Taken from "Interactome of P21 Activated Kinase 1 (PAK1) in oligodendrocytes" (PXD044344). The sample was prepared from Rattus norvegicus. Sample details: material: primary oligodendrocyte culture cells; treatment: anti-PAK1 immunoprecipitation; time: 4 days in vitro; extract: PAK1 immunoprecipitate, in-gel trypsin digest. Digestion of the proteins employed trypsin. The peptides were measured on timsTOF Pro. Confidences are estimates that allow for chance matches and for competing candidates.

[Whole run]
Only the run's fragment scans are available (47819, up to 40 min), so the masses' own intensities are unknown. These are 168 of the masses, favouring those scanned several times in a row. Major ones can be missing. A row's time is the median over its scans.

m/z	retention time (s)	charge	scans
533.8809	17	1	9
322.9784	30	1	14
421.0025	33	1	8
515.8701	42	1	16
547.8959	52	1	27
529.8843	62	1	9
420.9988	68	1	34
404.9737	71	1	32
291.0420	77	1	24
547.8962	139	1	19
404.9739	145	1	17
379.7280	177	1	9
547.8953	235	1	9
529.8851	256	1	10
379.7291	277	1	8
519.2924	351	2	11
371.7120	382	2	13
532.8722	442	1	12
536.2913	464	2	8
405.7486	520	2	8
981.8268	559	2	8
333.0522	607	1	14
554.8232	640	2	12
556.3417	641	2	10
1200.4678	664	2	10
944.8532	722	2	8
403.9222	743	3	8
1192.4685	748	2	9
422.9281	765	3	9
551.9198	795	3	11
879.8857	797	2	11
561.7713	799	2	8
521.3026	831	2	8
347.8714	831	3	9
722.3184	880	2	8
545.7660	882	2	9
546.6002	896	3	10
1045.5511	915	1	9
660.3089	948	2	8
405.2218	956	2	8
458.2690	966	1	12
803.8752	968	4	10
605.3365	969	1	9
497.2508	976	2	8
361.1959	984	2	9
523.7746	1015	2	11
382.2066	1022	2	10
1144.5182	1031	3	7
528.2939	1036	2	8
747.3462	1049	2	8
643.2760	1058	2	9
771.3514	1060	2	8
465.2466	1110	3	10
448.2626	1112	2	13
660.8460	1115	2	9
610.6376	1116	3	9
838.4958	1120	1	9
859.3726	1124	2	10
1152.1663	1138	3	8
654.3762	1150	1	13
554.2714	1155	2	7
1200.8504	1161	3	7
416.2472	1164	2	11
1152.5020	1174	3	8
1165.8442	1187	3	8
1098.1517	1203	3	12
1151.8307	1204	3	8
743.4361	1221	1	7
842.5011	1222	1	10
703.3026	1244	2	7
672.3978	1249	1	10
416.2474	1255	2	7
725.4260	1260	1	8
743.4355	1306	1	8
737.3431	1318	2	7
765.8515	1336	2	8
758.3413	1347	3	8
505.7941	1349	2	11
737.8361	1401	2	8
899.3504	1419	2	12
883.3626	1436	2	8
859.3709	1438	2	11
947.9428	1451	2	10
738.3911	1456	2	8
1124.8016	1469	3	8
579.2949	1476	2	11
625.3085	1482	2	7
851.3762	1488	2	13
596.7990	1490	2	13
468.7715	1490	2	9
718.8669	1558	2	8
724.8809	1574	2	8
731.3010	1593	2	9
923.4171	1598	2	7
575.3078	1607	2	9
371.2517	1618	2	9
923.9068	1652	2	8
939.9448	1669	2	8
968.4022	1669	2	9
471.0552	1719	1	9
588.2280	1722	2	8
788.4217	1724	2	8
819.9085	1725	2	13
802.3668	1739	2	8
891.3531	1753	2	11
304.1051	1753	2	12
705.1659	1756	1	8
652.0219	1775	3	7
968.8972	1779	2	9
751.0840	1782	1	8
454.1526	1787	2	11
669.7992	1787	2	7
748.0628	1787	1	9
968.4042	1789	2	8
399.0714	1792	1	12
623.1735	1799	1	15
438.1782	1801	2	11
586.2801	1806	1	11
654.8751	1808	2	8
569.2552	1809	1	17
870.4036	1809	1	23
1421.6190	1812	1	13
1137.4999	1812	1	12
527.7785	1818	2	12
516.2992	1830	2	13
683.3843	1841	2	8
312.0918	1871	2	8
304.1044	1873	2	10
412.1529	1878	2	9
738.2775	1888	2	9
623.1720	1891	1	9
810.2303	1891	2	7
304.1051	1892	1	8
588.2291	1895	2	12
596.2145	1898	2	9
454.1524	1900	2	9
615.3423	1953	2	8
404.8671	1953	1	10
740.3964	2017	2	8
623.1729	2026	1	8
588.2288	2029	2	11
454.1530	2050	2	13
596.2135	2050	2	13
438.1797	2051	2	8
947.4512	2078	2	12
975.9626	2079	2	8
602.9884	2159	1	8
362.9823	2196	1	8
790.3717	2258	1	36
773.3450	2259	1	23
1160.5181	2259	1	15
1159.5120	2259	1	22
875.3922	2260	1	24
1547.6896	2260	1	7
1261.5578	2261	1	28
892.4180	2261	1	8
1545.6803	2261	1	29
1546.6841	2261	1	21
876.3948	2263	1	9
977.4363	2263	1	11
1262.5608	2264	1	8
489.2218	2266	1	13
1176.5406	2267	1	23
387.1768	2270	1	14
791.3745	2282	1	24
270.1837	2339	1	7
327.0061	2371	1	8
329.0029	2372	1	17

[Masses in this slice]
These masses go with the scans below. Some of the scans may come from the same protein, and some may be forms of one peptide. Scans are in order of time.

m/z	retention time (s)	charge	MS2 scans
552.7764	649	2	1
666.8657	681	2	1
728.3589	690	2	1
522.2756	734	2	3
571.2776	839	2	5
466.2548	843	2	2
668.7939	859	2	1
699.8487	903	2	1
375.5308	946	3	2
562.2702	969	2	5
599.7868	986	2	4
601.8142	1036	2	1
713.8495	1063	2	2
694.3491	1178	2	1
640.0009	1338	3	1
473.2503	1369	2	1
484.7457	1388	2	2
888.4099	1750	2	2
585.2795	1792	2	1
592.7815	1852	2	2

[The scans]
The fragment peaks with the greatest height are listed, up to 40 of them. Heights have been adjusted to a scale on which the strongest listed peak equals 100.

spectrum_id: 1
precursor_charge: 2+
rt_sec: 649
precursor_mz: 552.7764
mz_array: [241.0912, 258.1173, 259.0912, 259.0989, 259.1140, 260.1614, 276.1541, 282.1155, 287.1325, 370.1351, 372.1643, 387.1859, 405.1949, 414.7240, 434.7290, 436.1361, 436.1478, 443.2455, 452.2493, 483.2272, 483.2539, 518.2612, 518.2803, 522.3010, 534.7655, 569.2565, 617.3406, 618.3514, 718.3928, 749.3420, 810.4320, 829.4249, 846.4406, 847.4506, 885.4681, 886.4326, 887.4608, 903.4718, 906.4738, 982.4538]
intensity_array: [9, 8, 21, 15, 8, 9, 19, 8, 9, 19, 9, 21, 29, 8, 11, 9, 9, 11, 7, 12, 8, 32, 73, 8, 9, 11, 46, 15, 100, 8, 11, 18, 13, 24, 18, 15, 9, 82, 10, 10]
Annotation: 276.15 y2; 405.19 y3; 518.28 y4; 617.34 y5; 718.39 y6; 846.44 y7; 903.47 y8; 452.25 y8++; 259.10 b3; 387.19 y3-H2O; 829.42 y7-NH3; 414.72 y7-H2O++; 885.47 y8-H2O; 886.43 y8-NH3; 443.25 y8-H2O++; 241.09 b3-H2O; 370.14 b4-NH3; 569.26 b6-H2O; 259.09 int(EE); 287.13 int(GQT)
Potential peptides:
* SNGQTVIEEK	0.99
Source protein: Rho guanine nucleotide exchange factor 7 (Arhgef7, O55043)

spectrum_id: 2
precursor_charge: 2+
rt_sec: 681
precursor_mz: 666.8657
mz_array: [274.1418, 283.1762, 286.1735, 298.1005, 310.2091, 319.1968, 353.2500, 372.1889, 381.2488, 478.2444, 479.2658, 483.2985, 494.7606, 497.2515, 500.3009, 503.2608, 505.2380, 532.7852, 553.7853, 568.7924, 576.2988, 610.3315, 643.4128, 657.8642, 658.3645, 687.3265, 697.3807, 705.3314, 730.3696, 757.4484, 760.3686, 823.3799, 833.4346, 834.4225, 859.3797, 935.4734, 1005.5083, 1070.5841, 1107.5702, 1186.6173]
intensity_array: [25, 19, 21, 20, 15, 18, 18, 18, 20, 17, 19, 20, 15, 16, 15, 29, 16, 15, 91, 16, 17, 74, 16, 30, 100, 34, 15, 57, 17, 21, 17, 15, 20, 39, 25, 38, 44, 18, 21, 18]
Annotation: 319.20 y3; 576.30 y6; 705.33 y7; 833.43 y8; 1005.51 y10; 503.26 y10++; 553.79 y11++; 610.33 y12++; 500.30 b5; 757.45 b7; 1186.62 b12; 687.33 y7-H2O; 494.76 y10-NH3++; 310.21 b3-H2O; 381.25 b4-H2O; 657.86 precursor-H2O++; 658.36 precursor-NH3++; 286.17 int(LTA)
Potential peptides:
* LLTATKEDAAATK	0.99
Source protein: Kinectin 1 (Ktn1, A0A8I6A4W2)

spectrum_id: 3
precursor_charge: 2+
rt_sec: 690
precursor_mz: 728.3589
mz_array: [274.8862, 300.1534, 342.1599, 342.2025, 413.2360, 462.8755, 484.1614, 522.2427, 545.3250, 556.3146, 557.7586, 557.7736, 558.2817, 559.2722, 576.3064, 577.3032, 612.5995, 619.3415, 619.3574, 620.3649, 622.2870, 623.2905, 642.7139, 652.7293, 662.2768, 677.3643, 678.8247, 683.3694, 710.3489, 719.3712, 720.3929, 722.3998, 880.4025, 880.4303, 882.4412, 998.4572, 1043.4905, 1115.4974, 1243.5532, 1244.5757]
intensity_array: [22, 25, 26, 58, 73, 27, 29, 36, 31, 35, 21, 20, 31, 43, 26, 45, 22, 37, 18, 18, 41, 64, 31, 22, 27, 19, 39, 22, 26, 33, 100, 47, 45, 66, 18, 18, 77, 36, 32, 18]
Annotation: 619.36 y5; 720.39 y6; 880.43 y7; 1043.49 y8; 522.24 y8++; 557.77 y9++; 1243.55 y10; 622.29 y10++; 678.82 y11++; 342.20 b3; 413.24 b4; 576.31 b5; 558.28 b5-H2O; 719.37 precursor-H2O++
Potential peptides:
* VIEAYC[+57.0215]TSAK[+57.0215]TR	0.70
Source protein: Rho guanine nucleotide exchange factor 7 (Arhgef7, O55043), if the peptide is right

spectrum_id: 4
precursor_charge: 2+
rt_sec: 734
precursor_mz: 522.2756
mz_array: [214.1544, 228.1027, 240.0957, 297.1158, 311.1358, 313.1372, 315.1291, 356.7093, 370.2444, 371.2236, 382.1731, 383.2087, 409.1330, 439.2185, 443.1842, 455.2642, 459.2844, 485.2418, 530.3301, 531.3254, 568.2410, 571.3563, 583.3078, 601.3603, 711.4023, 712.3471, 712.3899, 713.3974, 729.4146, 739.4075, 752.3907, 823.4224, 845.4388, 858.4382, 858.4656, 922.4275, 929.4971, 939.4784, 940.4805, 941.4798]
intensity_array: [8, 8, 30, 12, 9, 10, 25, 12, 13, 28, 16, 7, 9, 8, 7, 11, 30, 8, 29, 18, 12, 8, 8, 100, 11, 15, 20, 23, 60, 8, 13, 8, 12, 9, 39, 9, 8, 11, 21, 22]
Annotation: 459.28 y4; 530.33 y5; 601.36 y6; 729.41 y7; 858.47 y8; 929.50 y9; 315.13 b3; 443.18 b4; 370.24 y3-H2O; 371.22 y3-NH3; 712.39 y7-NH3; 356.71 y7-NH3++; 297.12 b3-H2O; 568.24 b6-NH3
Potential peptides:
* NAEQAAAQLK	0.99
Source protein: Kinectin 1 (Ktn1, A0A8I6A4W2)

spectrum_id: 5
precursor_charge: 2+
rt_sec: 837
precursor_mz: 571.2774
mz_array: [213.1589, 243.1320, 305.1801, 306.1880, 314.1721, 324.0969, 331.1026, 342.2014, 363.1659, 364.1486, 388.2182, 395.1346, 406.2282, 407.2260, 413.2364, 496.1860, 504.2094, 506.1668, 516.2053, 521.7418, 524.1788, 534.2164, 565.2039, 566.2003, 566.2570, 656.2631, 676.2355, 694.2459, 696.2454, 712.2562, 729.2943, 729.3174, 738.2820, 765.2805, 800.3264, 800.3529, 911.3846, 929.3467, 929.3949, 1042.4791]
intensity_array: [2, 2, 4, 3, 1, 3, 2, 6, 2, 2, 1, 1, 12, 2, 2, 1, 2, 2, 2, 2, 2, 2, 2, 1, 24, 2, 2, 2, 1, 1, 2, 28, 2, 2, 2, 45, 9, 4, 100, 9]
Annotation: 305.18 y3; 406.23 y4; 566.26 y5; 729.32 y6; 800.35 y7; 929.39 y8; 1042.48 y9; 521.74 y9++; 213.16 b2; 342.20 b3; 413.24 b4; 388.22 y4-H2O; 911.38 y8-H2O; 243.13 int(IE); 324.10 int(YC[+57.0215]); 364.15 int(EAY); 395.13 int(AYC[+57.0215]); 496.19 int(AYC[+57.0215]T); 524.18 int(EAYC[+57.0215])
Potential peptides:
* VIEAYC[+57.0215]TSAK	0.99
Source protein: Rho guanine nucleotide exchange factor 7 (Arhgef7, O55043)

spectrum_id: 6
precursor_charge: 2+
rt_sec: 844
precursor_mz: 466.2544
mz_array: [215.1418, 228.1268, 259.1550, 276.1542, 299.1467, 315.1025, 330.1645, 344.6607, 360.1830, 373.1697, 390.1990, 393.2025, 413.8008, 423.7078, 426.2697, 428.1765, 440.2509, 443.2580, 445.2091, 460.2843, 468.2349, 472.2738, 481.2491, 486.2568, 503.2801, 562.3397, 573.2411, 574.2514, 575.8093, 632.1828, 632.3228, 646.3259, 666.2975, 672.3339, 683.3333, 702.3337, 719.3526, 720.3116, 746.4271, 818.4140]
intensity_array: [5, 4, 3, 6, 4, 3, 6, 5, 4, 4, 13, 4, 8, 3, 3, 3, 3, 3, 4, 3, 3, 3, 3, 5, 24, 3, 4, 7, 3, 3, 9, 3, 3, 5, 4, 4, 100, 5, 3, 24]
Annotation: 276.15 y2; 390.20 y3; 503.28 y4; 632.32 y5; 719.35 y6; 360.18 y6++; 818.41 y7; 373.17 y3-NH3; 486.26 y4-NH3; 702.33 y6-NH3; 330.16 int(SEL)
Potential peptides:
* LVSELNEK	0.98
Source protein: Kinectin 1 (Ktn1, A0A8I6A4W2)

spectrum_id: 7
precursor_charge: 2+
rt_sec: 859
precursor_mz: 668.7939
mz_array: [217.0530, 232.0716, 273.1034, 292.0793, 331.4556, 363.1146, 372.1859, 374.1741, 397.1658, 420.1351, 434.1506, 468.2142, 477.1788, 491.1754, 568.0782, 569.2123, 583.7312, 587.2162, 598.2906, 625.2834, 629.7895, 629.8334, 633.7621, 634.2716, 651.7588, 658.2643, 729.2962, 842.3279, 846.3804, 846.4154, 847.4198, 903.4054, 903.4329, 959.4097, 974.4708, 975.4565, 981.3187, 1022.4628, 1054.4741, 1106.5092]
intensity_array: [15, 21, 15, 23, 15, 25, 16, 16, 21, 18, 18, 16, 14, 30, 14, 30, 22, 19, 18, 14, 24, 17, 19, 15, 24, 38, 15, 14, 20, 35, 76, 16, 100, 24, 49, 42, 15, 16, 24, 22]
Annotation: 846.42 y8; 903.43 y9; 974.47 y10; 232.07 b2; 363.11 b3; 434.15 b4; 491.18 b5; 420.14 int(C[+57.0215]MAG)
Potential peptides:
* AC[+57.0215]MAGPSDTEAVK	0.90
Source protein: Kinectin 1 (Ktn1, A0A8I6A4W2)

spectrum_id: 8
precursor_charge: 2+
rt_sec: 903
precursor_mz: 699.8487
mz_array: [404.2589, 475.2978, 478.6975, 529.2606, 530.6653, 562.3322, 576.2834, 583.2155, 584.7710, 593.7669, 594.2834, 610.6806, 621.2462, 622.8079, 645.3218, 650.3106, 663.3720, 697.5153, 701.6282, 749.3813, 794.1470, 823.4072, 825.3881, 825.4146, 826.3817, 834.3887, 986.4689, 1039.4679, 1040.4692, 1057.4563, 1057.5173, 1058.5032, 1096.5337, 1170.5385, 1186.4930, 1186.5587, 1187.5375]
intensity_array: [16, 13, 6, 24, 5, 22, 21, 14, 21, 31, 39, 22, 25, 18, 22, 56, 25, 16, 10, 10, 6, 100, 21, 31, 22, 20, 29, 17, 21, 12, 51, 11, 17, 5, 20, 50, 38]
Against scan 5, this peptide measures about 257.14 Da heavier. Moved by the same mass: that scan's y3 to 562.33 (y5 here), y4 to 663.37 (y6 here), y5 to 823.41 (y7 here), y6 to 986.47 (y8 here), y7 to 1057.52 (y9 here).
Annotation: 404.26 y3; 475.30 y4; 562.33 y5; 663.37 y6; 823.41 y7; 986.47 y8; 1057.52 y9; 529.26 y9++; 1186.56 y10; 650.31 y11++; 1040.47 y9-NH3; 584.77 y10-H2O++
Potential peptides:
* VIEAYC[+57.0215]TSAKTR	0.99
Source protein: Rho guanine nucleotide exchange factor 7 (Arhgef7, O55043)

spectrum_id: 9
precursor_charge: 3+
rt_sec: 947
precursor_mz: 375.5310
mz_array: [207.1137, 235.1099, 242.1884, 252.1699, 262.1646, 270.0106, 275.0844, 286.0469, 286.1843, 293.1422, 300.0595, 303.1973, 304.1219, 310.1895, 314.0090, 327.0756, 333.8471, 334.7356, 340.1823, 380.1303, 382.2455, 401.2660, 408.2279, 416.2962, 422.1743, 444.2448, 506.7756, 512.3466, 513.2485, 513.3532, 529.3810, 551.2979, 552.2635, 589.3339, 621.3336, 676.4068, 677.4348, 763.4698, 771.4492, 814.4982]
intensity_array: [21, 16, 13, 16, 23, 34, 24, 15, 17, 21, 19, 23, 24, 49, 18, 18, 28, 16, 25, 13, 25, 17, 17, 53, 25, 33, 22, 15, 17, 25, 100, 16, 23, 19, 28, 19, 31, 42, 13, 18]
Annotation: 416.30 y3; 529.38 y4; 763.47 y6; 382.25 y6++; 275.08 b2; 286.18 y2-NH3; 512.35 y4-NH3
Potential peptides:
* NC[+57.0215]SSFLIKR	0.95
Source protein: Large ribosomal subunit protein eL28 (Rpl28, P17702)

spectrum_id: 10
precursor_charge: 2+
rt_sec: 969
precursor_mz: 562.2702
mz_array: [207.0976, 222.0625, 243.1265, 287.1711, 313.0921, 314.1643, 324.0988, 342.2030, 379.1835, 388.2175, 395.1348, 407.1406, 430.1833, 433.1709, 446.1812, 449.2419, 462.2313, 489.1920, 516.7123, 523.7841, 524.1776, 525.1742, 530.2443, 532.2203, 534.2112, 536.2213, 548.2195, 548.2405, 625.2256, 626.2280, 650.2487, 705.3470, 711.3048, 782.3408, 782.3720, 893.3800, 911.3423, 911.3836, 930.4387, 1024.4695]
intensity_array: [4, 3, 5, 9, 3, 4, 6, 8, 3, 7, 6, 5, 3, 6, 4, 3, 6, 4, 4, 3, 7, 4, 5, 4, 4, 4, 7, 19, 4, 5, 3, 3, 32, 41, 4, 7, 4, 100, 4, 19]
Compared with scan 5, the neutral mass is about 18.01 Da lighter. The peaks in common include that scan's b3. Moved by the same mass: that scan's y3 to 287.17, y4 to 388.22, y5 to 548.24, y6 to 711.30, y7 to 782.34.
Annotation: 287.17 y3; 388.22 y4; 548.24 y5; 711.30 y6; 782.34 y7; 911.38 y8; 1024.47 y9; 342.20 b3; 530.24 y5-H2O; 893.38 y8-H2O; 324.10 int(YC[+57.0215]); 395.13 int(AYC[+57.0215]); 524.18 int(EAYC[+57.0215])
Potential peptides:
* VIEAYC[+57.0215]TS[-18.0106]AK	0.80
* VIEAYC[+57.0215]T[-18.0106]SAK	0.10
Positional isomers that this scan does not fully resolve.
Source protein: Rho guanine nucleotide exchange factor 7 (Arhgef7, O55043)

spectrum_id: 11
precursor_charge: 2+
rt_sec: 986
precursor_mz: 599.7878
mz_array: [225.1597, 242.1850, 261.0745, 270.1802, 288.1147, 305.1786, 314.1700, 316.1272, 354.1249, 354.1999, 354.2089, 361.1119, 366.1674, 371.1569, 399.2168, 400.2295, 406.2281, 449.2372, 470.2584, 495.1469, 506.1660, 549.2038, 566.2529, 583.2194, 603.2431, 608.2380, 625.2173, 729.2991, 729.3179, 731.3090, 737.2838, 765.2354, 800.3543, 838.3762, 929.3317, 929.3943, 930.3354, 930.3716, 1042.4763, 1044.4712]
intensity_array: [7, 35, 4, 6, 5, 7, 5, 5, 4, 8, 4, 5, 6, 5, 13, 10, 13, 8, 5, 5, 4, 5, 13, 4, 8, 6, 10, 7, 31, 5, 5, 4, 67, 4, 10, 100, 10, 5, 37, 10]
Compared with scan 5, the neutral mass is about 57.02 Da heavier. Shared peaks include scan 5's y3, y4, y5, y6, y7, y8 and y9. Shifted by that mass: scan 5's b2 to 270.18, b3 to 399.22, b4 to 470.26.
Annotation: 305.18 y3; 406.23 y4; 566.25 y5; 729.32 y6; 800.35 y7; 929.39 y8; 1042.48 y9; 270.18 b2; 399.22 b3; 470.26 b4; 242.19 a2; 314.17 int(IEA)
Potential peptides:
* [+57.0215]-VIEAYC[+57.0215]TSAK	0.90
Source protein: Rho guanine nucleotide exchange factor 7 (Arhgef7, O55043)

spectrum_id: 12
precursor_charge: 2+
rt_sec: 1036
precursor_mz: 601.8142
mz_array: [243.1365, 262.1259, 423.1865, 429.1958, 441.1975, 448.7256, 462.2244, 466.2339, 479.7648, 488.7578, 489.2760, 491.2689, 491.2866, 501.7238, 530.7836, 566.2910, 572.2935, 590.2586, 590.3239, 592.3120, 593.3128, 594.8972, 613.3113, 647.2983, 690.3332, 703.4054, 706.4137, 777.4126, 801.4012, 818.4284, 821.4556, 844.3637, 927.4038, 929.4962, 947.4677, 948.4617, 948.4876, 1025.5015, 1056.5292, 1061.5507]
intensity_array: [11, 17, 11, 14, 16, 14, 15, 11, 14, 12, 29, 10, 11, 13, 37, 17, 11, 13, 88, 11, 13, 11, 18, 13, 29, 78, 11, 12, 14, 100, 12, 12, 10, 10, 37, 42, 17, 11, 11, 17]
Annotation: 489.28 y4; 590.32 y5; 703.41 y6; 818.43 y7; 947.47 y8; 530.78 y9++; 613.31 b6; 1056.53 b10; 801.40 y7-NH3; 593.31 precursor-NH3++; 429.20 int(ALED)
Potential peptides:
* AALEDLTGREK	0.99
Source protein: Kinectin 1 (Ktn1, A0A8I6A4W2)

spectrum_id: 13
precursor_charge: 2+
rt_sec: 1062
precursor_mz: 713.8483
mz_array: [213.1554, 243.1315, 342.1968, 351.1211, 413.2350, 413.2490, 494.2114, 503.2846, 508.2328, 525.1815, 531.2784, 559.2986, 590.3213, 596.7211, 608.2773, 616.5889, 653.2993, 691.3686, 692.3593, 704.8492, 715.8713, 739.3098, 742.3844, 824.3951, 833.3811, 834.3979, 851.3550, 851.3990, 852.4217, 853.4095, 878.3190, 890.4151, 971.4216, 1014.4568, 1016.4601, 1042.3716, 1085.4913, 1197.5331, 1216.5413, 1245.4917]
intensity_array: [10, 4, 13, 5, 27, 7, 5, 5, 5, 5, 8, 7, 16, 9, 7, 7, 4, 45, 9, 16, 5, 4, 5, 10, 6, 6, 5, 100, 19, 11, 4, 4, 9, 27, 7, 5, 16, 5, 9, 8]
Against scan 8, this peptide measures about 28.00 Da heavier. Moved by the same mass: scan 8's y4 to 503.28, y5 to 590.32, y6 to 691.37, y7 to 851.40, y8 to 1014.46.
Annotation: 503.28 y4; 590.32 y5; 691.37 y6; 851.40 y7; 1014.46 y8; 1085.49 y9; 213.16 b2; 342.20 b3; 413.24 b4; 833.38 y7-H2O; 1197.53 y10-NH3; 704.85 precursor-H2O++; 243.13 int(IE)
Potential peptides:
* VIEAYC[+57.0215]TSAK[+27.9949]TR	0.85
Source protein: Rho guanine nucleotide exchange factor 7 (Arhgef7, O55043)

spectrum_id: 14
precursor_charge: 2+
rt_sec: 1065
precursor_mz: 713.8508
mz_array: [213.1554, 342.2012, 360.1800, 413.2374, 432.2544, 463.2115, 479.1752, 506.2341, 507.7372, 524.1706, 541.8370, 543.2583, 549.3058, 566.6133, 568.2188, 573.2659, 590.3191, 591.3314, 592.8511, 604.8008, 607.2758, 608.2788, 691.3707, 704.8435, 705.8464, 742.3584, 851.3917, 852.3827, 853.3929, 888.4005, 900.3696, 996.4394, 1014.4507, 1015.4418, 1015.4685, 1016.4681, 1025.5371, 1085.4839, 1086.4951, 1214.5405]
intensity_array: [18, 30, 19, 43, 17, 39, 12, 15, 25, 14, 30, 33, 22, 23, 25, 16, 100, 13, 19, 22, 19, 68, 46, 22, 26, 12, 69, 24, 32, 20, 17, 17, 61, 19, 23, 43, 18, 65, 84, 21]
Same precursor as scan 13 and at about the same time. Recurring here: scan 13's b3, b4, y5, y6, y7, y8 and y9.
Annotation: 432.25 y3; 590.32 y5; 691.37 y6; 851.39 y7; 1014.45 y8; 507.74 y8++; 1085.48 y9; 543.26 y9++; 1214.54 y10; 342.20 b3; 413.24 b4; 996.44 y8-H2O; 704.84 precursor-H2O++; 1086.50 y9 isotope
Potential peptides:
* VIEAYC[+57.0215]TSAK[+27.9949]TR	0.55
* VIEAYC[+57.0215]TSAKT[+27.9949]R	0.30
Positional isomers that this scan does not fully resolve.
Source protein: Rho guanine nucleotide exchange factor 7 (Arhgef7, O55043)

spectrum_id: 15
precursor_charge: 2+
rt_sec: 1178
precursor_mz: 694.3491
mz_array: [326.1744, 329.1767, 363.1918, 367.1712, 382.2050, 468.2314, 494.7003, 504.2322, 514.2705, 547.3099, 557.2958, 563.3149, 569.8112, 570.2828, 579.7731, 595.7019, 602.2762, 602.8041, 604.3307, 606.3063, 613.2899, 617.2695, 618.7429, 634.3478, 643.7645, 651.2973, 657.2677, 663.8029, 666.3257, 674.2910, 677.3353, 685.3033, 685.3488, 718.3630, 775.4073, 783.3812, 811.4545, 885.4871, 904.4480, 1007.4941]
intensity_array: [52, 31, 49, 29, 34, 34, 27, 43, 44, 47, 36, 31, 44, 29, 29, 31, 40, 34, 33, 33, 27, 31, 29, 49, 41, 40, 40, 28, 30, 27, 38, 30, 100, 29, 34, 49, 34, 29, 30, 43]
Annotation: 363.19 y3; 775.41 y7; 904.45 y8; 613.29 b5; 557.30 y10-H2O++; 367.17 b3-H2O; 666.33 b6-H2O; 685.35 precursor-H2O++
Potential peptides:
* QQQVEAVELESK	0.90
Source protein: Kinectin 1 (Ktn1, A0A8I6A4W2)

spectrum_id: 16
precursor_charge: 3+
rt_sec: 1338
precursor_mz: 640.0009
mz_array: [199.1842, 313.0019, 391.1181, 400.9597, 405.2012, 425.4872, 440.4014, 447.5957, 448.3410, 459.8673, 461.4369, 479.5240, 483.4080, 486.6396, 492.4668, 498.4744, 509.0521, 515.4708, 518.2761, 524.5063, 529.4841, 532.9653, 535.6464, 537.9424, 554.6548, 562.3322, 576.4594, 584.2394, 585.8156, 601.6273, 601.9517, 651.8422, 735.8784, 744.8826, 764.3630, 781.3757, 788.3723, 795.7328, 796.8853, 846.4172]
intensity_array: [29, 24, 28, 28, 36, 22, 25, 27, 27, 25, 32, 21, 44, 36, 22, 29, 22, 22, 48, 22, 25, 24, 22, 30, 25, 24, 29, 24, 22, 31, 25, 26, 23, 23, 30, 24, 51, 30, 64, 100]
Annotation: 405.20 y3; 518.28 y4; 796.89 y14++; 846.42 y15++; 788.37 y14-NH3++; 199.18 a2
Potential peptides:
* IIVEETKSN[+0.9840]GQTVIEEK	0.45
Source protein: Rho guanine nucleotide exchange factor 7 (Arhgef7, O55043), if the peptide is right

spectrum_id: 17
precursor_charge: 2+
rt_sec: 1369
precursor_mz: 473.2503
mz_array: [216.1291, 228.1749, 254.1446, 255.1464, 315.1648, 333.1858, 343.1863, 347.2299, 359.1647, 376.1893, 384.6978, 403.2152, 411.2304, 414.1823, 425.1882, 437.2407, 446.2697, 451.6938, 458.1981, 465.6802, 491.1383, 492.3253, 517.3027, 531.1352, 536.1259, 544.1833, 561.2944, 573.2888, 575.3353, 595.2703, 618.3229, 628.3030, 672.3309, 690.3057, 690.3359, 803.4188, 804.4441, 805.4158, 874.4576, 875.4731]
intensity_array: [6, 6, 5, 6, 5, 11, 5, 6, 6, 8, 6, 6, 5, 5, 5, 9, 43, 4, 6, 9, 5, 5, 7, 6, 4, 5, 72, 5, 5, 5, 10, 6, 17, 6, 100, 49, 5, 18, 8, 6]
Compared with scan 12, this peptide measures about 257.13 Da lighter. Moved by the same mass: scan 12's y6 to 446.27 (y4 here), y7 to 561.29 (y5 here), y8 to 690.34 (y6 here).
Annotation: 333.19 y3; 446.27 y4; 561.29 y5; 690.34 y6; 803.42 y7; 874.46 y8; 672.33 y6-H2O
Potential peptides:
* AALEDLTGR	0.99
Source protein: Kinectin 1 (Ktn1, A0A8I6A4W2)

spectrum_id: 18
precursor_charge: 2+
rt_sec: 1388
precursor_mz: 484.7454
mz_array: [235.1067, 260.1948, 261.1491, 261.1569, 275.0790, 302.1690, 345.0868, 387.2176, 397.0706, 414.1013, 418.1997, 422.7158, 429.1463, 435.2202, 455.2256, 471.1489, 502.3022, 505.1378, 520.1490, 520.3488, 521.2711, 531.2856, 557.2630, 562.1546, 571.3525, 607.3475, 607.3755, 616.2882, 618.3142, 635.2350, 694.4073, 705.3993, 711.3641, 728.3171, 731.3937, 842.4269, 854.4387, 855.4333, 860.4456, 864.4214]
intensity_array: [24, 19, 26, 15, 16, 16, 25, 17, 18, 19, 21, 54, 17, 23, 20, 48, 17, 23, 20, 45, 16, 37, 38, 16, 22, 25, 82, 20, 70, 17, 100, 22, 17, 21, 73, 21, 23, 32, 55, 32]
Relative to scan 9, this peptide measures about 156.09 Da lighter. Recurring here: that scan's b2. Moved by the same mass: that scan's y3 to 260.19 (y2 here), y6 to 607.38 (y5 here).
Annotation: 260.19 y2; 520.35 y4; 607.38 y5; 694.41 y6; 854.44 y7; 275.08 b2; 345.09 b3-NH3; 435.22 int(SSFL)
Potential peptides:
* NC[+57.0215]SSFLIK	0.99
Source protein: Large ribosomal subunit protein eL28 (Rpl28, P17702)

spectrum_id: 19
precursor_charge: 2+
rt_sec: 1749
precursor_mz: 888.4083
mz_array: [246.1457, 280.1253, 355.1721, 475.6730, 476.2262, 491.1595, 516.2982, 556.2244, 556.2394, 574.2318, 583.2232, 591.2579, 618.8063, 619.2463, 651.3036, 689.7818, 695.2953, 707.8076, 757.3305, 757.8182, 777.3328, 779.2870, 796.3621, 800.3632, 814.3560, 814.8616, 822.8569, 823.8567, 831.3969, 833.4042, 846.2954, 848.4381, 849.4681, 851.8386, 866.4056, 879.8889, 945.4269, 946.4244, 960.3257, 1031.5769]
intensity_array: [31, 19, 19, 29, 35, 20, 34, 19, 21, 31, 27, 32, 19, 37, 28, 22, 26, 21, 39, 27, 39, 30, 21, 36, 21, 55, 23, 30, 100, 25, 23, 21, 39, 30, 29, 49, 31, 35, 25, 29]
Annotation: 246.15 y2; 476.23 y4; 591.26 y5; 777.33 y6; 945.43 y8; 831.40 b7; 822.86 b14++; 574.23 y5-NH3; 757.33 b13-NH3++; 814.36 b14-NH3++; 879.89 precursor-NH3++; 355.17 int(PAW); 946.42 y8 isotope
Potential peptides:
* VLKNM[+15.9949]NDPAWDETNL	0.90
Source protein: Rho guanine nucleotide exchange factor 7 (Arhgef7, O55043)

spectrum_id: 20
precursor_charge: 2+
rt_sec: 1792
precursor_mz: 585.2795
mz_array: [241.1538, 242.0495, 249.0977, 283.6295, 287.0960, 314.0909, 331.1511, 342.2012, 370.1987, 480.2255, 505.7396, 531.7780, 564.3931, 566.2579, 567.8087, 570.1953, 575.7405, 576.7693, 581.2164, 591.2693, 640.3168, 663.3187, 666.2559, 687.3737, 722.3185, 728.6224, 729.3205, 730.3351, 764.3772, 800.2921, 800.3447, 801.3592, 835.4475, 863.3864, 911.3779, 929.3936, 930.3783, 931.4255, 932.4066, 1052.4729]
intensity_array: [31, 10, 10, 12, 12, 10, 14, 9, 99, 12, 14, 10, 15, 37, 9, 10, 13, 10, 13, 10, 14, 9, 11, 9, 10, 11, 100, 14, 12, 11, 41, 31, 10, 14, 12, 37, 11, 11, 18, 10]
Annotation: 566.26 y5; 283.63 y5++; 729.32 y6; 800.34 y7; 929.39 y8; 241.15 b2; 370.20 b3; 911.38 y8-H2O; 342.20 a3; 576.77 precursor-NH3++
Potential peptides:
* [+27.9949]-VIEAYC[+57.0215]TSAK	0.35
Source protein: Rho guanine nucleotide exchange factor 7 (Arhgef7, O55043), if the peptide is right

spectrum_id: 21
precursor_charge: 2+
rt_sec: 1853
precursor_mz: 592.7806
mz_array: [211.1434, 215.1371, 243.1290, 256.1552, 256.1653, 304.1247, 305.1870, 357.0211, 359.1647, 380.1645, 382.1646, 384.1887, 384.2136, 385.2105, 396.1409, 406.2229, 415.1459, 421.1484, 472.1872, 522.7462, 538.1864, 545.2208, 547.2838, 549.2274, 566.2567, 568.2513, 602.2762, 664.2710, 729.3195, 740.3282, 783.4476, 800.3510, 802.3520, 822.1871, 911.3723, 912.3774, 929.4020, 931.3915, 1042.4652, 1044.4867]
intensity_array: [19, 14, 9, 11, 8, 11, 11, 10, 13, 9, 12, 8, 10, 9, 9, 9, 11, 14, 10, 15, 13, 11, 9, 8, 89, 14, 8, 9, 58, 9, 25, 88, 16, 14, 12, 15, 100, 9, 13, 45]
Relative to scan 11, the neutral mass is about 14.01 Da lighter. The peaks in common include scan 11's y3, y4, y5, y6, y7 and y8. Moved by the same mass: that scan's b2 to 256.17, b3 to 385.21.
Annotation: 305.19 y3; 406.22 y4; 566.26 y5; 729.32 y6; 800.35 y7; 929.40 y8; 256.17 b2; 385.21 b3; 549.23 y5-NH3; 912.38 y8-NH3
Potential peptides:
* [+43.0058]-VIEAYC[+57.0215]TSAK	0.80
Source protein: Rho guanine nucleotide exchange factor 7 (Arhgef7, O55043), if the peptide is right

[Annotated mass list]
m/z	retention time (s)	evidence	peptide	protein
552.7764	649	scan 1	SNGQTVIEEK	Arhgef7
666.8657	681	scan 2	LLTATKEDAAATK	Ktn1
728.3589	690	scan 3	VIEAYC[+57.0215]TSAK[+57.0215]TR (uncertain)	Arhgef7, if the peptide is right
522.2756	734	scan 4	NAEQAAAQLK	Ktn1
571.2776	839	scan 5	VIEAYC[+57.0215]TSAK	Arhgef7
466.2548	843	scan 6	LVSELNEK	Ktn1
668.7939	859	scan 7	AC[+57.0215]MAGPSDTEAVK	Ktn1
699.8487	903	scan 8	VIEAYC[+57.0215]TSAKTR	Arhgef7
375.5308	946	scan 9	NC[+57.0215]SSFLIKR	Rpl28
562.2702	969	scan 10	VIEAYC[+57.0215]TS[-18.0106]AK (site uncertain)	Arhgef7
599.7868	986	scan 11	[+57.0215]-VIEAYC[+57.0215]TSAK	Arhgef7
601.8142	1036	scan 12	AALEDLTGREK	Ktn1
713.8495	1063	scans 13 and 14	VIEAYC[+57.0215]TSAK[+27.9949]TR	Arhgef7
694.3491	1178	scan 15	QQQVEAVELESK	Ktn1
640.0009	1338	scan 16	IIVEETKSN[+0.9840]GQTVIEEK (only a guess)	Arhgef7, if the peptide is right
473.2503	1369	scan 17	AALEDLTGR	Ktn1
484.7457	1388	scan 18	NC[+57.0215]SSFLIK	Rpl28
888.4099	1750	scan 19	VLKNM[+15.9949]NDPAWDETNL	Arhgef7
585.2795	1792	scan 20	[+27.9949]-VIEAYC[+57.0215]TSAK (only a guess)	Arhgef7, if the peptide is right
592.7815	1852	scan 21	[+43.0058]-VIEAYC[+57.0215]TSAK (uncertain)	Arhgef7, if the peptide is right

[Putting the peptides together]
- Scans 1, 5, 8, 10, 11, 13, 14 and 19: 4 peptides of Rho guanine nucleotide exchange factor 7 (Arhgef7, O55043). These scans cover residues 538-549, 579-588 and 632-646 of its 646 residues. Scans 3, 16, 20 and 21 may belong here too.
- Scans 2, 4, 6, 7, 12, 15 and 17: 7 peptides of Kinectin 1 (Ktn1, A0A8I6A4W2). These scans cover residues 342-354, 460-467, 480-489, 883-893, 1036-1047 and 1078-1090 of its 1325 residues.
- Scans 9 and 18: 2 peptides of Large ribosomal subunit protein eL28 (Rpl28, P17702). These scans cover residues 12-20 of its 137 residues.